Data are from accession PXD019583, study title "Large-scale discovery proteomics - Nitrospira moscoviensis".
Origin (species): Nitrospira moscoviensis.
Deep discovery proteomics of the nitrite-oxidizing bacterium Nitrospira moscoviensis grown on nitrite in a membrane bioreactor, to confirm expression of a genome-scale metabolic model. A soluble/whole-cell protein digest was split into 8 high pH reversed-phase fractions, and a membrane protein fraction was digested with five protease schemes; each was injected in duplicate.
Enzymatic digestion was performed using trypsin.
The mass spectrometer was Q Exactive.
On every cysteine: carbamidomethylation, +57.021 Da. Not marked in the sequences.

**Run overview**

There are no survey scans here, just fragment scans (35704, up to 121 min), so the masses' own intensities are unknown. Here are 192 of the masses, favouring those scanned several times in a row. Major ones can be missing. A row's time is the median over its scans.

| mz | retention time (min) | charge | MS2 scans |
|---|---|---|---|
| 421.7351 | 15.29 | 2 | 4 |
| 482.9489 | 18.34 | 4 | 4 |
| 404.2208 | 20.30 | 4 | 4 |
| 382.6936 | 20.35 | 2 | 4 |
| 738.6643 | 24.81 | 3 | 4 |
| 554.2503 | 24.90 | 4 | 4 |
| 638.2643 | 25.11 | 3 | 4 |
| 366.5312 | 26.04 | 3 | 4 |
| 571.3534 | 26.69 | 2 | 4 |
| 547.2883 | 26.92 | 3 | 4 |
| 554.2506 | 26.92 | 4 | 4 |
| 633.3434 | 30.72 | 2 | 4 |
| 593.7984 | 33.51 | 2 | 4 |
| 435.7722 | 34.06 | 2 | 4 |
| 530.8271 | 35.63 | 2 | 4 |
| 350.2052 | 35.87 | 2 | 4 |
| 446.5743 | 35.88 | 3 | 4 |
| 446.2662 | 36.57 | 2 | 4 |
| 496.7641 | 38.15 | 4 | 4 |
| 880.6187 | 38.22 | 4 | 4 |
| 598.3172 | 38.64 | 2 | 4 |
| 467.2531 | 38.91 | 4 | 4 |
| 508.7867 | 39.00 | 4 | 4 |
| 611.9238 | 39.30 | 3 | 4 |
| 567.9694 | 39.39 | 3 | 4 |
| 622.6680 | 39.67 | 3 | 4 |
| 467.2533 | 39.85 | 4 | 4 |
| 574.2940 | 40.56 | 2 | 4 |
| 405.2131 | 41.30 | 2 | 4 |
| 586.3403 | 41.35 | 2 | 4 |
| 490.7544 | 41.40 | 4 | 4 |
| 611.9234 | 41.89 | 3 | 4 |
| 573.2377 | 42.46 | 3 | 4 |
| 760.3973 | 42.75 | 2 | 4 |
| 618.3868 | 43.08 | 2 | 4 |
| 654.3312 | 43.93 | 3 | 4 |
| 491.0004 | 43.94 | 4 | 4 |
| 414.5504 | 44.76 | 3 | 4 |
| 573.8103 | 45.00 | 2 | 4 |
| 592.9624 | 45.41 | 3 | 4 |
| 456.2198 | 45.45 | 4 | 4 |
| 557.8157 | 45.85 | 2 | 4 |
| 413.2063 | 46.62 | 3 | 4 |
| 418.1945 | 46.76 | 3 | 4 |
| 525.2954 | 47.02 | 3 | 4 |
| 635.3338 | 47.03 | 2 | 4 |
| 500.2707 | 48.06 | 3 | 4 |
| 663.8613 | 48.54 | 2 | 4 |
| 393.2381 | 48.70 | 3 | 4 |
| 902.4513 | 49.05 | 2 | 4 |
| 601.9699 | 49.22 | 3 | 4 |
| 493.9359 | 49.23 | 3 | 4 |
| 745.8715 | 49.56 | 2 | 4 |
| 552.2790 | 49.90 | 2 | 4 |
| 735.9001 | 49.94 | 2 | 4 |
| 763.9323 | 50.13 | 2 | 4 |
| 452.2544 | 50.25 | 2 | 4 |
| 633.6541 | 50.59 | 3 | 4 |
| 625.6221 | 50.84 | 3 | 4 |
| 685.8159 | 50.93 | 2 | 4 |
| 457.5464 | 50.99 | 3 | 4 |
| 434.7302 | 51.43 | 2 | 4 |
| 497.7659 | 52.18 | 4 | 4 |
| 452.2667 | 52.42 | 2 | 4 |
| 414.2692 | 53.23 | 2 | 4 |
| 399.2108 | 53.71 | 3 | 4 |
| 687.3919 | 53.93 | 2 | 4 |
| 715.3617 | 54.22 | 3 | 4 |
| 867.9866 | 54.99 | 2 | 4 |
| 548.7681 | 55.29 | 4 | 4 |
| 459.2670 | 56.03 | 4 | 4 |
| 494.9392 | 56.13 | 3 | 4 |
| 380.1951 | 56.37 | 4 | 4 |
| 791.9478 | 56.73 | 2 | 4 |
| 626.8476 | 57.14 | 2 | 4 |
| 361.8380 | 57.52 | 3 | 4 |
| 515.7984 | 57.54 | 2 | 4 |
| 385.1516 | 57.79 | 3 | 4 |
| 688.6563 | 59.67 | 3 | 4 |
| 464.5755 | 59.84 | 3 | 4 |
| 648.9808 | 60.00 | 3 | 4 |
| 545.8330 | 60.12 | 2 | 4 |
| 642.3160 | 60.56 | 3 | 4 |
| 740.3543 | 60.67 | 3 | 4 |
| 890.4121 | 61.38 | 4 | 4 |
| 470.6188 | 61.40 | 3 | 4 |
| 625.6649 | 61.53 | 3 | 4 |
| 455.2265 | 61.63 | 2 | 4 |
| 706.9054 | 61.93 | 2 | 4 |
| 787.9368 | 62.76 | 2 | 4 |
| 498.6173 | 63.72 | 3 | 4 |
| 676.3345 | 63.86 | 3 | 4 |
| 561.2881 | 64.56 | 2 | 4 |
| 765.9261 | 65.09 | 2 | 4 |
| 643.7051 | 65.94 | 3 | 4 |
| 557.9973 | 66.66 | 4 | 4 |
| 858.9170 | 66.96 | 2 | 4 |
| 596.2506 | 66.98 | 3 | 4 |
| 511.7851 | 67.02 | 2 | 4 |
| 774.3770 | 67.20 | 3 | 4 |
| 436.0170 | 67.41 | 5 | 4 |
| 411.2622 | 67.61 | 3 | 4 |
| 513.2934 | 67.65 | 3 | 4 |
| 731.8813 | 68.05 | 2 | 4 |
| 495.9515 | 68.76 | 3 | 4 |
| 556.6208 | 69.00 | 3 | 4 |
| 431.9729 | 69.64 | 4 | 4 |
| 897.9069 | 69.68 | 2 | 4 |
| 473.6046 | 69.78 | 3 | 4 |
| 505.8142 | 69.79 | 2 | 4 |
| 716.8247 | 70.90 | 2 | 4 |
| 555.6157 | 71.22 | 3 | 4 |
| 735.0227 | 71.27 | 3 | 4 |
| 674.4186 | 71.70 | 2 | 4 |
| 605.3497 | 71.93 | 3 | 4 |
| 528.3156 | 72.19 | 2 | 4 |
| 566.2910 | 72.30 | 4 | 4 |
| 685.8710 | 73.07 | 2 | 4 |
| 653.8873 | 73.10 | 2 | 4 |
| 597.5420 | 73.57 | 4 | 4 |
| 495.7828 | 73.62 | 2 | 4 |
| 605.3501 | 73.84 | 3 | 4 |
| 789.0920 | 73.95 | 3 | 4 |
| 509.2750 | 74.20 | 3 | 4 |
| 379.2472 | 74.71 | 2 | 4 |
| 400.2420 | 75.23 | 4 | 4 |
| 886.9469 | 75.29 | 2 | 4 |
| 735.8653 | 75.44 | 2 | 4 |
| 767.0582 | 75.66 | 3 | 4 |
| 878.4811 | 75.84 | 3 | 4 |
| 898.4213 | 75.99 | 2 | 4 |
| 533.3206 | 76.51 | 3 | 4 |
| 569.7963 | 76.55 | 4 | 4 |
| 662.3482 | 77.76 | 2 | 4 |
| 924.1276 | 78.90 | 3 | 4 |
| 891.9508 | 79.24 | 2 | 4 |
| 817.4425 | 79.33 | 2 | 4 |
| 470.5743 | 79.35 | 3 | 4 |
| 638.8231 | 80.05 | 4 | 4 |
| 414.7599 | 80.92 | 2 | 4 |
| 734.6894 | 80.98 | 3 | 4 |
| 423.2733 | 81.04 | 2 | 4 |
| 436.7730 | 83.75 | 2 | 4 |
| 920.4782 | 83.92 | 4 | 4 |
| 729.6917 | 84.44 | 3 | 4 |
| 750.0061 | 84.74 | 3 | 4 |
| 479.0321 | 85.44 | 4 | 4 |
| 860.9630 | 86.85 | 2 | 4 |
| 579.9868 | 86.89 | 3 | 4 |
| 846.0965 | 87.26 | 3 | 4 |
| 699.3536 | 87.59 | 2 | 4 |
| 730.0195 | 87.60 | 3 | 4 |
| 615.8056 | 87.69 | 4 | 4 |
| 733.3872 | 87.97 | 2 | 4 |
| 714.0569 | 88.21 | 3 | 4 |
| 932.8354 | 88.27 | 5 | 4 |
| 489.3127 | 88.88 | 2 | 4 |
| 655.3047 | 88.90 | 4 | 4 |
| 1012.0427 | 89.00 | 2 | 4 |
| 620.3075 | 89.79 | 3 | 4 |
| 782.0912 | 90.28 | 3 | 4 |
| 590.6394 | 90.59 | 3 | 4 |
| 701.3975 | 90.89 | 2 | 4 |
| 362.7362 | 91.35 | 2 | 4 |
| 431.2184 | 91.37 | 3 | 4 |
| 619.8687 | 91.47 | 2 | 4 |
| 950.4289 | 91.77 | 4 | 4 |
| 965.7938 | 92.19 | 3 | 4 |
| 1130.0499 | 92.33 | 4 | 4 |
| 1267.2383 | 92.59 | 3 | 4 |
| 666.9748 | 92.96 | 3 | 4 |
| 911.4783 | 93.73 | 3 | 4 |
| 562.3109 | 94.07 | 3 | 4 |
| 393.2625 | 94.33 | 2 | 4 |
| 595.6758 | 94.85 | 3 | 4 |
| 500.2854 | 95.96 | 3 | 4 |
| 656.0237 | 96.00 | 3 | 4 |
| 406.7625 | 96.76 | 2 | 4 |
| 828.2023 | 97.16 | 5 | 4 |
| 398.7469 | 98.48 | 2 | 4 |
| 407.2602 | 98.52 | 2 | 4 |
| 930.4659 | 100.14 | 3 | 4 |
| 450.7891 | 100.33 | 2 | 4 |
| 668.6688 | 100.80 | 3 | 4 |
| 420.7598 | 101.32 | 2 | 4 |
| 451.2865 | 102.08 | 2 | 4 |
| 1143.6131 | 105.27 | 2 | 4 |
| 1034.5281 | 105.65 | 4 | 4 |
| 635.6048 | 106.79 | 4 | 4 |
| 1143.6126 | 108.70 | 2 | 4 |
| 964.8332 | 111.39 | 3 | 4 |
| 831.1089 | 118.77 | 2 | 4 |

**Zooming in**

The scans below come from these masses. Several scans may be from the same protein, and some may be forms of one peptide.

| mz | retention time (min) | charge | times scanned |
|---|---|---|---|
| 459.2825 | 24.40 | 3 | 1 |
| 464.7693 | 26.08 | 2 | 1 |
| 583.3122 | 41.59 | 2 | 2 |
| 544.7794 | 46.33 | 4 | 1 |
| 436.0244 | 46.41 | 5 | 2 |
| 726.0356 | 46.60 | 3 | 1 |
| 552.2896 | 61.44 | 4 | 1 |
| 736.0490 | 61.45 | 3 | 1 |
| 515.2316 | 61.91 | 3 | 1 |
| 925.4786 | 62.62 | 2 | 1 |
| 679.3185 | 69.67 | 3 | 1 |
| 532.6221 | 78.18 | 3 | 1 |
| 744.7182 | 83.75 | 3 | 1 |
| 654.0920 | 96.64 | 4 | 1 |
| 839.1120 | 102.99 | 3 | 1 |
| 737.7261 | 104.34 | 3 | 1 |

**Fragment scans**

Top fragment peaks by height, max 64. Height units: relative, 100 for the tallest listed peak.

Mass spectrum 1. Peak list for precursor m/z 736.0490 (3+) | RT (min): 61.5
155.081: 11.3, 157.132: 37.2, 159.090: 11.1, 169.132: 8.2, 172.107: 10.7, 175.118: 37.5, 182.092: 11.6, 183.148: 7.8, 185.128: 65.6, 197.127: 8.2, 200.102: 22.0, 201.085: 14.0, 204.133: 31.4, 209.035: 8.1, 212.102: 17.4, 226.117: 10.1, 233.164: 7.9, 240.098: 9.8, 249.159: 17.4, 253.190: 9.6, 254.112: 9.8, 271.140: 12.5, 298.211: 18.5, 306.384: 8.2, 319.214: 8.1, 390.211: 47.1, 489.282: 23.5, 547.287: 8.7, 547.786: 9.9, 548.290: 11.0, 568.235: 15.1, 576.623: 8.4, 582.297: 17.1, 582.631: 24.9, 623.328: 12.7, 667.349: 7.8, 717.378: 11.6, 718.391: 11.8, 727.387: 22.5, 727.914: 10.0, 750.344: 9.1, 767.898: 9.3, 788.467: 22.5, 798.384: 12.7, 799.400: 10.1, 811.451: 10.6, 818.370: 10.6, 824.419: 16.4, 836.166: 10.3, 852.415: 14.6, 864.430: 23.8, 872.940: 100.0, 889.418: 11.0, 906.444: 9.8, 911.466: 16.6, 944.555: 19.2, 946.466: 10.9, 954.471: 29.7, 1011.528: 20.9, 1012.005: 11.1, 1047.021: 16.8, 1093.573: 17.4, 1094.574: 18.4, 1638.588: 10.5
Assignments:
- a2, 157.132
- y1, 175.118
- b2, 185.128
- b3, 298.211
- y4, 623.328
- y6-NH3, 818.370
- y13(2+), 824.419
- y14-NH3(2+), 864.430
- y14(2+), 872.940
- y7-NH3, 889.418
- y7, 906.444
- y15(2+), 954.471
Hits:
  IAIYPNTHYLIAPDRYER at M+1 (90%)
Protein: UvrABC system protein B (uvrB, A0A0K2GG86)

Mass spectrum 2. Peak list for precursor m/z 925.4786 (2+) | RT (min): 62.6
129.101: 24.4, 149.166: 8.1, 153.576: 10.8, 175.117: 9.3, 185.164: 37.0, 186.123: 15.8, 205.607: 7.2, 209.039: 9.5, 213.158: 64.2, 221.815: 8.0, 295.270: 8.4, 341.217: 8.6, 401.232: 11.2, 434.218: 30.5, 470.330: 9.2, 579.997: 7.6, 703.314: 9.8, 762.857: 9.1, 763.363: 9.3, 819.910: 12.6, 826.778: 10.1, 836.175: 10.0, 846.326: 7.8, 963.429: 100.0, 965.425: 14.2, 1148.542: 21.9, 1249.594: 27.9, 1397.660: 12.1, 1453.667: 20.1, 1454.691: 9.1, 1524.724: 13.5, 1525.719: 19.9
Assignments:
- y1, 175.117
- a2, 185.164
- int(GK), 186.123
- b2, 213.158
- int(VIAG), 341.217
- y3, 434.218
- y6, 703.314
- y14(2+), 762.857
- y14(2+) iso1, 763.363
- y8, 963.429
- y10, 1148.542
- y11, 1249.594
- y13, 1453.667
- y14, 1524.724
- y14 iso1, 1525.719
Hits:
  LVIAGFTGKPYGPDQMR (99%)
Protein: Uncharacterized protein (NITMOv2_1641, A0A088ND26)

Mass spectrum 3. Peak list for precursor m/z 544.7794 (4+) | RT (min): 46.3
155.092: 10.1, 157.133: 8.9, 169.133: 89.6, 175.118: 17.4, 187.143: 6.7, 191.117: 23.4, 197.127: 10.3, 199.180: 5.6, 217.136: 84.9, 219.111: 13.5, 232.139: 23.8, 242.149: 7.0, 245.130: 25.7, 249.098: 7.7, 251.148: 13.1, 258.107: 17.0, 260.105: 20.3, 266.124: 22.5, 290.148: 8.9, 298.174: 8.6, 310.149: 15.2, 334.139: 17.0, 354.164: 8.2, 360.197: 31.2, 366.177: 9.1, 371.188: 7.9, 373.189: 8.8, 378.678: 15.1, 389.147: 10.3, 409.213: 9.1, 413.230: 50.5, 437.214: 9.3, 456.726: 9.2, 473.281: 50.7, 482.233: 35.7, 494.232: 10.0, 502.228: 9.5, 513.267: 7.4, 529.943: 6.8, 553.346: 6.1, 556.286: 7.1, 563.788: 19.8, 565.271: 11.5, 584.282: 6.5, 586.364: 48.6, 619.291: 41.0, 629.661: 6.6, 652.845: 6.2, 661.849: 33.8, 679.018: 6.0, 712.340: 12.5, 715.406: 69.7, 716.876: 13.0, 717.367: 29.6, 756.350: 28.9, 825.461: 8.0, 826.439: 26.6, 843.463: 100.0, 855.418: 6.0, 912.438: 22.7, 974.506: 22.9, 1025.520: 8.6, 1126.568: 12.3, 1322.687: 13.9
Assignments:
- y1, 175.118
- b3, 290.148
- int(PVT), 298.174
- y5(2+), 310.149
- int(FAD), 334.139
- int(DLH), 366.177
- y6(2+), 378.678
- y11(3+), 409.213
- int(ADLH), 437.214
- y8(2+), 456.726
- y4, 482.233
- int(DLHQ), 494.232
- y9(2+), 513.267
- y14(3+), 529.943
- y10(2+), 563.788
- y5, 619.291
- y17(3+), 629.661
- y12-H2O(2+), 652.845
- y12(2+), 661.849
- y13-H2O(2+), 716.876
- y13-NH3(2+), 717.367
- y6, 756.350
- y7, 855.418
- y8, 912.438
- y9, 1025.520
- y10, 1126.568
- y12, 1322.687
Hits:
  AAFADLHQPVTLGVHHGSYR (99%)
Protein: DUF3501 domain-containing protein (NITMOv2_4339, A0A0K2GIE2)

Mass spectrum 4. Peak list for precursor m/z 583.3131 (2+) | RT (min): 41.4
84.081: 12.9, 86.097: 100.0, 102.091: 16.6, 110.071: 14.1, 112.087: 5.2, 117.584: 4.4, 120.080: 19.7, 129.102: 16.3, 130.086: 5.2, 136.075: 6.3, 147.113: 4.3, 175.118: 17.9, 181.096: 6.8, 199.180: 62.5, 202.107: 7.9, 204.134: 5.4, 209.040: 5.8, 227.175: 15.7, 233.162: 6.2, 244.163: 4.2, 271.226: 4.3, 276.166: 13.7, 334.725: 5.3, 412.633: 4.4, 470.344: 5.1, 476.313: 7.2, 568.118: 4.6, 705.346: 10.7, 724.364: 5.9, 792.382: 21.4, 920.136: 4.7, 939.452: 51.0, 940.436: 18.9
Assignments:
- L/I immonium, 86.097
- R-NH3 immonium, 112.087
- F immonium, 120.080
- y1, 175.118
- a2, 199.180
- b2, 227.175
- y2, 276.166
- y6, 705.346
- y7, 792.382
- y8, 939.452
Hits:
  IIFSSNVETR (99%)
Protein: TolB protein (NITMOv2_4438, A0A0K2GJK9)

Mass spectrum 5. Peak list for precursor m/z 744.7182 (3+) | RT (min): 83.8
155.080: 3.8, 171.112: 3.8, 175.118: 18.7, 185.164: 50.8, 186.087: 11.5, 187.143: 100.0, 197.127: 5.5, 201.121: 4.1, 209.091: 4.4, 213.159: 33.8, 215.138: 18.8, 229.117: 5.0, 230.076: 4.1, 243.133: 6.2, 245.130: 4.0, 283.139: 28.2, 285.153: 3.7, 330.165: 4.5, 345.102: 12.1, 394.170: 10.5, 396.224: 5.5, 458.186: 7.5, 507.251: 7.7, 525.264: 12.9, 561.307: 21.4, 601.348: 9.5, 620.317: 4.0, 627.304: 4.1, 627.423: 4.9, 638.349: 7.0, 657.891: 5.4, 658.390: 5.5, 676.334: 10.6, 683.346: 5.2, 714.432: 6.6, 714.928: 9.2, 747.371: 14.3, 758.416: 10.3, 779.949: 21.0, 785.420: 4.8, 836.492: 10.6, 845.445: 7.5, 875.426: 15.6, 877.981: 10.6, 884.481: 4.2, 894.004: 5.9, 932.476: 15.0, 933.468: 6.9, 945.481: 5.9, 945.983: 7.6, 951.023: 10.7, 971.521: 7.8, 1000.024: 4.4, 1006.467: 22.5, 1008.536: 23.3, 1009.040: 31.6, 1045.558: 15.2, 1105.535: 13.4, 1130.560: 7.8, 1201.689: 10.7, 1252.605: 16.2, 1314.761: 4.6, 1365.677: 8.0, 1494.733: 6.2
Assignments:
- y1, 175.118
- a2, 185.164
- b2, 213.159
- int(PGQ), 283.139
- int(PGQL), 396.224
- int(PGQLE), 525.264
- y5, 561.307
- int(PGQLEI), 638.349
- y6, 676.334
- y12(2+), 683.346
- y7, 747.371
- y8, 875.426
- y17(2+), 945.481
- y17(2+) iso1, 945.983
- y9, 1006.467
- y10, 1105.535
- y11, 1252.605
- y12, 1365.677
- y13, 1494.733
Hits:
  LVEPGQLEIFVMQADGSNKR at M+1 (99%)
Protein: TolB protein (NITMOv2_4438, A0A0K2GJK9)

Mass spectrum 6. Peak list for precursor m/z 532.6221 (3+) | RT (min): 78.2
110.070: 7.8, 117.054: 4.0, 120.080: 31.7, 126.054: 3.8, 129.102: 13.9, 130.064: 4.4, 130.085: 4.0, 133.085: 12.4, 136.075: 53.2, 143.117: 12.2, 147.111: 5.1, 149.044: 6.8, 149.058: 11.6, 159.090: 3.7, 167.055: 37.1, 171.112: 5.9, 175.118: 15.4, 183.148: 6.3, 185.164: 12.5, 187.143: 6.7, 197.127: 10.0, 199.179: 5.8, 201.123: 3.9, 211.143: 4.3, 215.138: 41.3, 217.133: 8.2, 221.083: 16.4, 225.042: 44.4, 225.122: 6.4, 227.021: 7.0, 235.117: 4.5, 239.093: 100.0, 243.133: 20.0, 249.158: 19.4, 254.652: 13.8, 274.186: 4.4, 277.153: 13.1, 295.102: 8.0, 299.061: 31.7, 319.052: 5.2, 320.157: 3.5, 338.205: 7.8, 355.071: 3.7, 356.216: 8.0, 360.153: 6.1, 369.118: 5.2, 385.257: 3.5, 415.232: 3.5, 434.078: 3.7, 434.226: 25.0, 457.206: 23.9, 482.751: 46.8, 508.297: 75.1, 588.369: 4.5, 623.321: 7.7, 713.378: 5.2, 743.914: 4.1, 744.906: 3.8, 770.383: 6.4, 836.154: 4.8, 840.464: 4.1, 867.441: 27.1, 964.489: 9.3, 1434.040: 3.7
Assignments:
- H immonium, 110.070
- F immonium, 120.080
- Y immonium, 136.075
- y1, 175.118
- int(LP-CO), 183.148
- int(LP), 211.143
- a2, 215.138
- b2-H2O, 225.122
- int(PH), 235.117
- b2, 243.133
- int(LY-CO), 249.158
- y4(2+), 254.652
- y2, 274.186
- int(LY), 277.153
- b3-H2O, 338.205
- b3, 356.216
- int(PFD), 360.153
- y7(2+), 434.226
- int(PPFD), 457.206
- y8(2+), 482.751
- y4, 508.297
- y5, 623.321
- y6, 770.383
- y7, 867.441
- y8, 964.489
Hits:
  ELLYLPPFDPHVR (99%)
Protein: Putative Tn7-like transposition protein C (NITMOv2_4278, A0A0K2GI82)

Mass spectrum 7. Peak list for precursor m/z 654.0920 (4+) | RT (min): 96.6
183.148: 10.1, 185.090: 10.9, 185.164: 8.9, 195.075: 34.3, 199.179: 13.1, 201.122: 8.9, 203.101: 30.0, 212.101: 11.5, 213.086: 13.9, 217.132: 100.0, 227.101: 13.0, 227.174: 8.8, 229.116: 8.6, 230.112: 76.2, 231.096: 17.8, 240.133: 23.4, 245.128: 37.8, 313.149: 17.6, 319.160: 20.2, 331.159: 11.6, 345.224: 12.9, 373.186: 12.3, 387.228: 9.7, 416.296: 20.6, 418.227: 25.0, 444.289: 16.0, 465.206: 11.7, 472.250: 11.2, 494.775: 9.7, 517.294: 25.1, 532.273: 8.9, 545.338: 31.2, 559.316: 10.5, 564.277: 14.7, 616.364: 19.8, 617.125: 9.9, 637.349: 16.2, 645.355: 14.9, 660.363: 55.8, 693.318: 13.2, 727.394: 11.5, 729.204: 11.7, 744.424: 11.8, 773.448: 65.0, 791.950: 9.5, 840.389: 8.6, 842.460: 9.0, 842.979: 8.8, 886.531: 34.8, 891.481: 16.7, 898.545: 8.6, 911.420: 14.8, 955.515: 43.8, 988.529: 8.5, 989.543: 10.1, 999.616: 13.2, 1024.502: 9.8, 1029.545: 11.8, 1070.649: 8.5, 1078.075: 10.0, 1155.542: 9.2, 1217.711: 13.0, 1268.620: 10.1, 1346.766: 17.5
Assignments:
- b2-H2O, 212.101
- b2-NH3, 213.086
- b2, 230.112
- b3-H2O, 313.149
- b3, 331.159
- y6(2+), 387.228
- y3, 416.296
- int(PETH), 465.206
- y4, 545.338
- int(PETHV), 564.277
- y16(3+), 637.349
- y5, 660.363
- int(PETHVE), 693.318
- y6, 773.448
- y13(2+), 791.950
- y7, 886.531
- y16(2+), 955.515
- y8, 999.616
- y9, 1070.649
- y10, 1217.711
- y11, 1346.766
Hits:
  TQTEPFPETHVEFALILDELRK (99%)
Protein: Uncharacterized protein (NITMOv2_1641, A0A088ND26)

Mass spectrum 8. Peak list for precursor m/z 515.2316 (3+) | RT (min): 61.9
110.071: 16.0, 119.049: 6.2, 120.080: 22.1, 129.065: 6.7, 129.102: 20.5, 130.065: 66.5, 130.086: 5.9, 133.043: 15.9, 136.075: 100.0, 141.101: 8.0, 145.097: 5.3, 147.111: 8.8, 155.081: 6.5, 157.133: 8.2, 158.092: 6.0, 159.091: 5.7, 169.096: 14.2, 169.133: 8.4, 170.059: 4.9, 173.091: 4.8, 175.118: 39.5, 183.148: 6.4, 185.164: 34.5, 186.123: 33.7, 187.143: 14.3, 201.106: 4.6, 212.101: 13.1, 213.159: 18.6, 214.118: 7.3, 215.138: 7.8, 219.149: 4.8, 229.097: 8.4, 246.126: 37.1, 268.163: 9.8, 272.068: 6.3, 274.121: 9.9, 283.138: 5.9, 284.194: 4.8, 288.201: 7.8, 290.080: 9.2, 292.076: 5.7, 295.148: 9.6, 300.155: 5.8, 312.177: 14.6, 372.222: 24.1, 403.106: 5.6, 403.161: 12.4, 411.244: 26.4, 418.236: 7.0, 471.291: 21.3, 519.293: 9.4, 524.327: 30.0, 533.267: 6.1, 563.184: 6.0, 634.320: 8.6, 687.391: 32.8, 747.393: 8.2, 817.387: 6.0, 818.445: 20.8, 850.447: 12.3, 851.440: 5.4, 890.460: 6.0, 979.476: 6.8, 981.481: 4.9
Assignments:
- H immonium, 110.071
- a1, 133.043
- Y immonium, 136.075
- y1-NH3, 158.092
- y1, 175.118
- int(LV-CO), 185.164
- int(LV), 213.159
- a2, 246.126
- int(EC-H2O), 272.068
- b2, 274.121
- int(EC), 290.080
- int(CM), 292.076
- y2-NH3, 295.148
- y2, 312.177
- b3, 403.161
- y3, 411.244
- y4, 524.327
- b4, 563.184
- y5, 687.391
- y6, 850.447
- y7, 981.481
Hits:
  CLECMYYLVHR (99%)
Protein: Uncharacterized protein (NITMOv2_1641, A0A088ND26)

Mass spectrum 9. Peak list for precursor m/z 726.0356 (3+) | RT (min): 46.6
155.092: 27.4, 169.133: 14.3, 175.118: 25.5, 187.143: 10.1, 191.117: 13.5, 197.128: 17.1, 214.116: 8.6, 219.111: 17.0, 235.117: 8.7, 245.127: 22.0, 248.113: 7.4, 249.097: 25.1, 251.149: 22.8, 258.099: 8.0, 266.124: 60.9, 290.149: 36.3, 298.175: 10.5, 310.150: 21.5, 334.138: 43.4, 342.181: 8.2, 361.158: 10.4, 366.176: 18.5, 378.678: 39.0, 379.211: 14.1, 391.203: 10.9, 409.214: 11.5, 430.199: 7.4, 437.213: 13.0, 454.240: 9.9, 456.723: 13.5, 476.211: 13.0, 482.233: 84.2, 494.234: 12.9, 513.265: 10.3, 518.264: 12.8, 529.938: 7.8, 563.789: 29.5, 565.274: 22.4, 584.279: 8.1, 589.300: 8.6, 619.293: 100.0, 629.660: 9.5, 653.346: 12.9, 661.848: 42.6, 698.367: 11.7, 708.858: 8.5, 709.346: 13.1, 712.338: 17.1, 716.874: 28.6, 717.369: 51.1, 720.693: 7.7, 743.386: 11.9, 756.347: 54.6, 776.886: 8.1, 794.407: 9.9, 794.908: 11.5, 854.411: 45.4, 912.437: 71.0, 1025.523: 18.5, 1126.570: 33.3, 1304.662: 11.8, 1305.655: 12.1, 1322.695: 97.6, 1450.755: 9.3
Same neutral mass as scan 3, in a different charge state and at about the same time. The peaks in common include that scan's y8(2+), y9, y9(2+), y10, y10(2+), y12, y12(2+) and y17(3+).
Assignments:
- int(PV-CO), 169.133
- y1, 175.118
- int(AF-CO), 191.117
- int(PV), 197.128
- int(AF), 219.111
- int(LH), 251.149
- int(HQ), 266.124
- b3, 290.149
- int(PVT), 298.175
- y5(2+), 310.150
- int(FAD), 334.138
- int(DLH), 366.176
- y6(2+), 378.678
- int(ADLH), 437.213
- y8(2+), 456.723
- b5, 476.211
- y4, 482.233
- int(DLHQ), 494.234
- y9(2+), 513.265
- y10(2+), 563.789
- b6, 589.300
- y5, 619.293
- y17(3+), 629.660
- y12(2+), 661.848
- y13-H2O(2+), 716.874
- y13-NH3(2+), 717.369
- y6, 756.347
- y14(2+), 794.407
- y14(2+) iso1, 794.908
- b8, 854.411
- y8, 912.437
- y9, 1025.523
- y10, 1126.570
- b13-NH3, 1304.662
- y12-NH3, 1305.655
- y12, 1322.695
- y13, 1450.755
Hits:
  AAFADLHQPVTLGVHHGSYR (99%)
Protein: DUF3501 domain-containing protein (NITMOv2_4339, A0A0K2GIE2)

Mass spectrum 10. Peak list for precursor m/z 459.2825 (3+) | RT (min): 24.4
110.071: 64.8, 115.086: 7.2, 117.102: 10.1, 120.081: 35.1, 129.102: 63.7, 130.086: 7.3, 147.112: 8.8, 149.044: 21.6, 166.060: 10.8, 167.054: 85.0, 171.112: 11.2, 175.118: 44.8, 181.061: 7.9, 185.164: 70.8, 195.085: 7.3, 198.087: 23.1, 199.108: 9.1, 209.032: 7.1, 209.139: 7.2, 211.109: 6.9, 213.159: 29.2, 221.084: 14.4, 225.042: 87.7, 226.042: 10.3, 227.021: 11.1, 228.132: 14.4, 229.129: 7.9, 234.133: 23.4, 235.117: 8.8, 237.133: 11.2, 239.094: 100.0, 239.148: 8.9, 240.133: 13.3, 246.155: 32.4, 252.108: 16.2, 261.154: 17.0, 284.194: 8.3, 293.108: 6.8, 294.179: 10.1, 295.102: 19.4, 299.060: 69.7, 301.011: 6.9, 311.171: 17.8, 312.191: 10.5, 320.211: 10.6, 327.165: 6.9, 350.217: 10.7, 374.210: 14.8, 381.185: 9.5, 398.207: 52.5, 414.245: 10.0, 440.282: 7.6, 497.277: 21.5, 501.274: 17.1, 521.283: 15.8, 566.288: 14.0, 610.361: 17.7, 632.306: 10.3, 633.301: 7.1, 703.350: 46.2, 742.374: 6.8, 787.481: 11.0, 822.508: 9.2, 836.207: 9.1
Assignments:
- H immonium, 110.071
- y1-H2O, 129.102
- y1-NH3, 130.086
- y1, 147.112
- b2-NH3, 211.109
- b2, 228.132
- y2, 261.154
- y3-NH3, 381.185
- y3, 398.207
- b8(2+), 440.282
- y4, 497.277
- y5, 610.361
- y7, 822.508
Hits:
  VQKPTLVLVHNK (99%)
Protein: UvrABC system protein B (uvrB, A0A0K2GG86)

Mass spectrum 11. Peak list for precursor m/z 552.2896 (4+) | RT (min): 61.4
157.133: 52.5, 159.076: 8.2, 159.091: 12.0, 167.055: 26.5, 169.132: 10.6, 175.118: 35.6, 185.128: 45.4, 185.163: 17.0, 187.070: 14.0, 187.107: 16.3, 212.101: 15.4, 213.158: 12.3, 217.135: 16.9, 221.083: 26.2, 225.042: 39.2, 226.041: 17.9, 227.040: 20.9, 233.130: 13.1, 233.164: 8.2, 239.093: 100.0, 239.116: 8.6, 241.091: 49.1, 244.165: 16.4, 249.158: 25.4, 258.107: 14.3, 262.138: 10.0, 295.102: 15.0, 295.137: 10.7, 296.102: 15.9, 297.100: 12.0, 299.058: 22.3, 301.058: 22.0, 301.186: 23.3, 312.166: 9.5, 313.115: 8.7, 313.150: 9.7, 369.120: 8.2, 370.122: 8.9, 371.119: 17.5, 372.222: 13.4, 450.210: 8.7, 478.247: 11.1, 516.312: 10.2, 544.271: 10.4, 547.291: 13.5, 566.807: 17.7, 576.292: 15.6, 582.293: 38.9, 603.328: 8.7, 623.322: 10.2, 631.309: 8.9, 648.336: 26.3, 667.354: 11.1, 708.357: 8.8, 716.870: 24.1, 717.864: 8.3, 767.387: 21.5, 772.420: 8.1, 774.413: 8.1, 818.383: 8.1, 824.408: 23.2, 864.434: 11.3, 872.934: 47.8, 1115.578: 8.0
Assignments:
- a2, 157.133
- y1, 175.118
- b2, 185.128
- int(PNT-H2O), 295.137
- y4(2+), 312.166
- int(PNT), 313.150
- int(PNTH), 450.210
- y11(3+), 478.247
- y9(2+), 566.807
- y14(3+), 582.293
- y4, 623.322
- y10(2+), 648.336
- y11-NH3(2+), 708.357
- y11(2+), 716.870
- y12(2+), 767.387
- y6-NH3, 818.383
- y13(2+), 824.408
- y14-NH3(2+), 864.434
- y14(2+), 872.934
- y9-NH3, 1115.578
Hits:
  IAIYPNTHYLIAPDRYER at M+1 (99%)
Protein: UvrABC system protein B (uvrB, A0A0K2GG86)

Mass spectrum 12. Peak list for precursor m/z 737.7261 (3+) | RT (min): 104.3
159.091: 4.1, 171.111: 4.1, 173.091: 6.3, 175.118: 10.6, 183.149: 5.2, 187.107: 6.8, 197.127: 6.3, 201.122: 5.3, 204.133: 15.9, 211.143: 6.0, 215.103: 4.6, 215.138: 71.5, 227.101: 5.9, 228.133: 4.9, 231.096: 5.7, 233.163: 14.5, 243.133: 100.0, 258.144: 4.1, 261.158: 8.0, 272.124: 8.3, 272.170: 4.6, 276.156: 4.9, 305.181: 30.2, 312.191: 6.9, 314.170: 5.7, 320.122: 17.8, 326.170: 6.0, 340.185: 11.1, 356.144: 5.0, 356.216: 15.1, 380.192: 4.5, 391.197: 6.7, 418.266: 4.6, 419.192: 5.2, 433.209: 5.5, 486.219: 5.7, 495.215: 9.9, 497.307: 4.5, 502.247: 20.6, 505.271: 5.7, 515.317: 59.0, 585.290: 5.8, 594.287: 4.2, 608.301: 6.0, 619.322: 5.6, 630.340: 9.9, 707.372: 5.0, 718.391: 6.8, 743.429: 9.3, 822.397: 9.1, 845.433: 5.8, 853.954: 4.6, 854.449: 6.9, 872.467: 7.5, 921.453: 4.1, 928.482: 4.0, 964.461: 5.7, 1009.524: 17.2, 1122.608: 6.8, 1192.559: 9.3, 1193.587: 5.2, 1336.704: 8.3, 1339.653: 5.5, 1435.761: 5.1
Assignments:
- int(PL-CO), 183.149
- y2-NH3, 187.107
- y4-NH3(2+), 201.122
- y2, 204.133
- int(PL), 211.143
- int(DV), 215.103
- a2, 215.138
- int(LF-CO), 233.163
- b2, 243.133
- int(LF), 261.158
- int(GDV), 272.124
- y3, 305.181
- int(PLT), 312.191
- int(DVV), 314.170
- int(FGD), 320.122
- int(IDP), 326.170
- b3, 356.216
- int(IHE), 380.192
- y4, 418.266
- int(FGDV), 419.192
- int(LFGD), 433.209
- int(HEID), 495.215
- y5-H2O, 497.307
- y9(2+), 505.271
- y5, 515.317
- y6, 630.340
- y13(2+), 718.391
- y7, 743.429
- y16-NH3(2+), 845.433
- y16(2+), 853.954
- y8-H2O, 854.449
- y8, 872.467
- y9, 1009.524
- y10, 1122.608
- y12, 1336.704
- y13, 1435.761
Hits:
  IELFGDVVDVIHEIDPLTGK at M+2 (99%)
Protein: UvrABC system protein B (uvrB, A0A0K2GG86)

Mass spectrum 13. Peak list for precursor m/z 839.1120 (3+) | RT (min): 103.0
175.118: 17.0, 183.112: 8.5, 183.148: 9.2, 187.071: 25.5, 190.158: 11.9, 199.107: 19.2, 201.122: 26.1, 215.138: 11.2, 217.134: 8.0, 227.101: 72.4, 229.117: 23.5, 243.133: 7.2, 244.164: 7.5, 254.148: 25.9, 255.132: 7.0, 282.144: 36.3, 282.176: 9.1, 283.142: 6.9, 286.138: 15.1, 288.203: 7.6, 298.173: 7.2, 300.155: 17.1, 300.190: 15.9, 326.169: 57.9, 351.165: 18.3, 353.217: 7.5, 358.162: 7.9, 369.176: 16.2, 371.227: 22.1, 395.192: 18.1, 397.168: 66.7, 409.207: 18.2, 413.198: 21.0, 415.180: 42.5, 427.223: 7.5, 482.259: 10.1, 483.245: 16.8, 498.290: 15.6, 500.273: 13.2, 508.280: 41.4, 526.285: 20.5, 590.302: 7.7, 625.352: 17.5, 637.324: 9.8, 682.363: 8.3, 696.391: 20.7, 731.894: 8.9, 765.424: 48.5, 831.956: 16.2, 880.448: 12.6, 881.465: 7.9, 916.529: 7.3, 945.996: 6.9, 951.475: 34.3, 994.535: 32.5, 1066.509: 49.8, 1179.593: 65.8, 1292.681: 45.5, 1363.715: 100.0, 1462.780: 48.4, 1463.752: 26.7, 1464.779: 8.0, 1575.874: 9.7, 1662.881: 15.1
Assignments:
- y1, 175.118
- int(SL-H2O), 183.112
- b2, 187.071
- int(PE-CO), 199.107
- int(SL), 201.122
- int(PE), 227.101
- int(LD), 229.117
- b3-H2O, 282.144
- int(GLD), 286.138
- y2, 288.203
- b3, 300.155
- int(VSL), 300.190
- int(DLP), 326.169
- int(SLVA), 371.227
- b4-H2O, 397.168
- int(PEVS), 413.198
- b4, 415.180
- y4, 508.280
- int(PEVSL), 526.285
- y10(2+), 590.302
- int(PEVSLV), 625.352
- y5, 637.324
- y12(2+), 682.363
- y13(2+), 731.894
- y6, 765.424
- y15(2+), 831.956
- y7, 880.448
- y17(2+), 945.996
- y8, 951.475
- y18(2+), 994.535
- y9, 1066.509
- y10, 1179.593
- y11, 1292.681
- y12, 1363.715
- y13, 1462.780
- y14, 1575.874
- y15, 1662.881
Hits:
  EGLDLPEVSLVAILDADKEGYLR (99%)
Protein: UvrABC system protein B (uvrB, A0A0K2GG86)

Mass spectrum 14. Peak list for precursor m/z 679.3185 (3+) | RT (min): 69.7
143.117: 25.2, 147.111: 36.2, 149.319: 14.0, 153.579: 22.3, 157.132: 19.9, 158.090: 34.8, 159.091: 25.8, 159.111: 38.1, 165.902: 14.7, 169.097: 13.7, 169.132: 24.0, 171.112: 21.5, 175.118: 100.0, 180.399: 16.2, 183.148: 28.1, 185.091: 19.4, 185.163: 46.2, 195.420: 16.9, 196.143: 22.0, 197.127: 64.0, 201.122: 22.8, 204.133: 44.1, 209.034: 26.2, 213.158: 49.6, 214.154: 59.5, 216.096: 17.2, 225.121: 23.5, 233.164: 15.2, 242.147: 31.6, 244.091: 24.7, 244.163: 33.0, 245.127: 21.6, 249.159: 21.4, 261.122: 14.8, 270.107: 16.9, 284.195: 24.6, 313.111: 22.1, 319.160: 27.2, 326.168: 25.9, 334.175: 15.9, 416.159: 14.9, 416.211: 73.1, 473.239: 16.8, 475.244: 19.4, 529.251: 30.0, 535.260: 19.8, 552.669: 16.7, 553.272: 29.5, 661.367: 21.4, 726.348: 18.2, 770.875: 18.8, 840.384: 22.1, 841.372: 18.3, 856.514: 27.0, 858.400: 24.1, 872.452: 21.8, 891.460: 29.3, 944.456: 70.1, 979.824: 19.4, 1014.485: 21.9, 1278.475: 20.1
Assignments:
- y1, 147.111
- y2, 204.133
- a2, 214.154
- int(GAS), 216.096
- b2-NH3, 225.121
- b2, 242.147
- int(AN[Deamidated]G), 244.091
- int(PDG), 270.107
- y3, 319.160
- b3-NH3, 326.168
- y4, 416.211
- b5, 529.251
- y5-H2O, 535.260
- y5, 553.272
- b8-H2O, 726.348
- b9-H2O, 840.384
- b9-NH3, 841.372
- b9, 858.400
- y8, 944.456
Hits:
  QITAN[Deamidated]GASNFSPFFHPDGK (75%)
  QITANGASN[Deamidated]FSPFFHPDGK (10%)
Protein: TolB protein (NITMOv2_4438, A0A0K2GJK9)

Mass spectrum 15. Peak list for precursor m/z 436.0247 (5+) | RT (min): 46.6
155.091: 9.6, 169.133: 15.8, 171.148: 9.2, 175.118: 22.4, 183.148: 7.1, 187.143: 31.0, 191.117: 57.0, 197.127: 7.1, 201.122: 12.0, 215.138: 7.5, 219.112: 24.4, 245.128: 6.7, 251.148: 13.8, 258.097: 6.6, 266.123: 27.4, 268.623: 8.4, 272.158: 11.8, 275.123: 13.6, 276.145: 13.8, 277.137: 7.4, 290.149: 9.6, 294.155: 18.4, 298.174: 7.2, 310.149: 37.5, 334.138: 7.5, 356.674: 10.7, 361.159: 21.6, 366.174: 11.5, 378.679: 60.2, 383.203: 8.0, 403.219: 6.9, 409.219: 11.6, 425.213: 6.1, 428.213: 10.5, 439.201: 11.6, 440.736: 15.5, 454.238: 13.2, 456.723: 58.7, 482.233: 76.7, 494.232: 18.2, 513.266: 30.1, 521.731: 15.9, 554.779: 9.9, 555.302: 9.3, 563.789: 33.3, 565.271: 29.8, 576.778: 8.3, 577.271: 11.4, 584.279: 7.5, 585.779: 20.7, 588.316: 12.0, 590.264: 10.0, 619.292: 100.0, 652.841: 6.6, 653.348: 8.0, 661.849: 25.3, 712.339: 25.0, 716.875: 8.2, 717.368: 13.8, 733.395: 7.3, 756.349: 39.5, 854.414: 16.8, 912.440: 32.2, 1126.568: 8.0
The same neutral mass as scan 3, in a different charge state and at about the same time. Shared peaks include scan 3's y6(2+), y8, y8(2+), y9(2+), y10, y10(2+), y11(3+) and y12(2+).
Assignments:
- int(PV-CO), 169.133
- y1, 175.118
- int(TL-CO), 187.143
- int(AF-CO), 191.117
- int(PV), 197.127
- int(VT), 201.122
- int(TL), 215.138
- int(AF), 219.112
- int(LH), 251.148
- int(HQ), 266.123
- int(TLG), 272.158
- int(HH), 275.123
- b3, 290.149
- int(GVH), 294.155
- int(PVT), 298.174
- y5(2+), 310.149
- int(FAD), 334.138
- int(DLH), 366.174
- y6(2+), 378.679
- y11(3+), 409.219
- y3, 425.213
- y7(2+), 428.213
- y8(2+), 456.723
- y4, 482.233
- int(DLHQ), 494.232
- y9(2+), 513.266
- y10-H2O(2+), 554.779
- y10(2+), 563.789
- y5, 619.292
- y12(2+), 661.849
- y13-H2O(2+), 716.875
- y13-NH3(2+), 717.368
- y6, 756.349
- b8, 854.414
- y8, 912.440
- y10, 1126.568
Hits:
  AAFADLHQPVTLGVHHGSYR (99%)
Protein: DUF3501 domain-containing protein (NITMOv2_4339, A0A0K2GIE2)

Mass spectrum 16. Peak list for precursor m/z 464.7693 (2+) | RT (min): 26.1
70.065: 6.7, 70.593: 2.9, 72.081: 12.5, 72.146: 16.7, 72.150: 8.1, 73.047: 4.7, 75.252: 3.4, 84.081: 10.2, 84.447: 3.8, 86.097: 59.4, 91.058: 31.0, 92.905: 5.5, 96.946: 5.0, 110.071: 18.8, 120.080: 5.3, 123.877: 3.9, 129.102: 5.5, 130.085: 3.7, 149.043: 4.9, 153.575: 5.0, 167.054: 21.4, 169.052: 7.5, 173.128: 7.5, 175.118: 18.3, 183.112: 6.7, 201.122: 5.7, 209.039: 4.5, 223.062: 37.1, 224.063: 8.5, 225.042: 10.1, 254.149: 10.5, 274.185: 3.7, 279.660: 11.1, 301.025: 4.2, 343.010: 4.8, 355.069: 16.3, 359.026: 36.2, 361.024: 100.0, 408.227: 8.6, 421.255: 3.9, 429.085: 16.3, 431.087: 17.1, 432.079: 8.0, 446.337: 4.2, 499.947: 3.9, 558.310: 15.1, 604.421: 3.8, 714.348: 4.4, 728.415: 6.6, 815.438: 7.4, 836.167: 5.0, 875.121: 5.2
Assignments:
- V immonium, 72.081
- L/I immonium, 86.097
- H immonium, 110.071
- F immonium, 120.080
- a2, 173.128
- y1, 175.118
- b2-H2O, 183.112
- b2, 201.122
- b3-H2O, 254.149
- y2, 274.185
- y4(2+), 279.660
- y7(2+), 408.227
- y3, 421.255
- y4, 558.310
- y6, 728.415
Hits:
  ISAVHFVR (99%)
Protein: DUF3501 domain-containing protein (NITMOv2_4339, A0A0K2GIE2)

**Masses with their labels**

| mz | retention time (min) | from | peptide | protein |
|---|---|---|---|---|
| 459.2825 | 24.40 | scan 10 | VQKPTLVLVHNK | uvrB |
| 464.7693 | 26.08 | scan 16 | ISAVHFVR | DUF3501 domain-containing protein (A0A0K2GIE2) |
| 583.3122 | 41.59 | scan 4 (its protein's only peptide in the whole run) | IIFSSNVETR | TolB protein (A0A0K2GJK9) (rests on one peptide) |
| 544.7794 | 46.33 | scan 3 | AAFADLHQPVTLGVHHGSYR | DUF3501 domain-containing protein (A0A0K2GIE2) |
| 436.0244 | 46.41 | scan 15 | AAFADLHQPVTLGVHHGSYR | DUF3501 domain-containing protein (A0A0K2GIE2) |
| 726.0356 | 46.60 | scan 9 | AAFADLHQPVTLGVHHGSYR | DUF3501 domain-containing protein (A0A0K2GIE2) |
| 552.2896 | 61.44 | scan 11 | IAIYPNTHYLIAPDRYER at M+1 | uvrB |
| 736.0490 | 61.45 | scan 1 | IAIYPNTHYLIAPDRYER at M+1 | uvrB |
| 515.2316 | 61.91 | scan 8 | CLECMYYLVHR | Uncharacterized protein (A0A088ND26) |
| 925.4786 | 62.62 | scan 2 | LVIAGFTGKPYGPDQMR | Uncharacterized protein (A0A088ND26) |
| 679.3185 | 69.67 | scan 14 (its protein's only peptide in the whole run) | QITAN[Deamidated]GASNFSPFFHPDGK (uncertain) | TolB protein (A0A0K2GJK9) (rests on one peptide) |
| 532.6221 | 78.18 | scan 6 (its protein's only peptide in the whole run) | ELLYLPPFDPHVR | Putative Tn7-like transposition protein C (A0A0K2GI82) (rests on one peptide) |
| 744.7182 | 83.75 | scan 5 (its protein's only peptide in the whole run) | LVEPGQLEIFVMQADGSNKR at M+1 | TolB protein (A0A0K2GJK9) (rests on one peptide) |
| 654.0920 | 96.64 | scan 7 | TQTEPFPETHVEFALILDELRK | Uncharacterized protein (A0A088ND26) |
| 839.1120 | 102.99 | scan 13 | EGLDLPEVSLVAILDADKEGYLR | uvrB |
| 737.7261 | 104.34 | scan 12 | IELFGDVVDVIHEIDPLTGK at M+2 | uvrB |

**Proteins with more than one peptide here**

- Scans 1, 10, 11, 12 and 13: 4 peptides of UvrABC system protein B (uvrB, A0A0K2GG86). These scans cover residues 55-66, 213-232, 240-257 and 507-529 of its 665 residues.
- Scans 2, 7 and 8: 3 peptides of Uncharacterized protein (NITMOv2_1641, A0A088ND26). These scans cover residues 23-44 and 54-81 of its 104 residues.
- Scans 3, 9, 15 and 16: 2 peptides of DUF3501 domain-containing protein (NITMOv2_4339, A0A0K2GIE2). These scans cover residues 140-147 and 156-175 of its 196 residues.
- Scans 4, 5 and 14: 3 peptides of TolB protein (NITMOv2_4438, A0A0K2GJK9). These scans cover residues 262-300 and 302-311 of its 376 residues.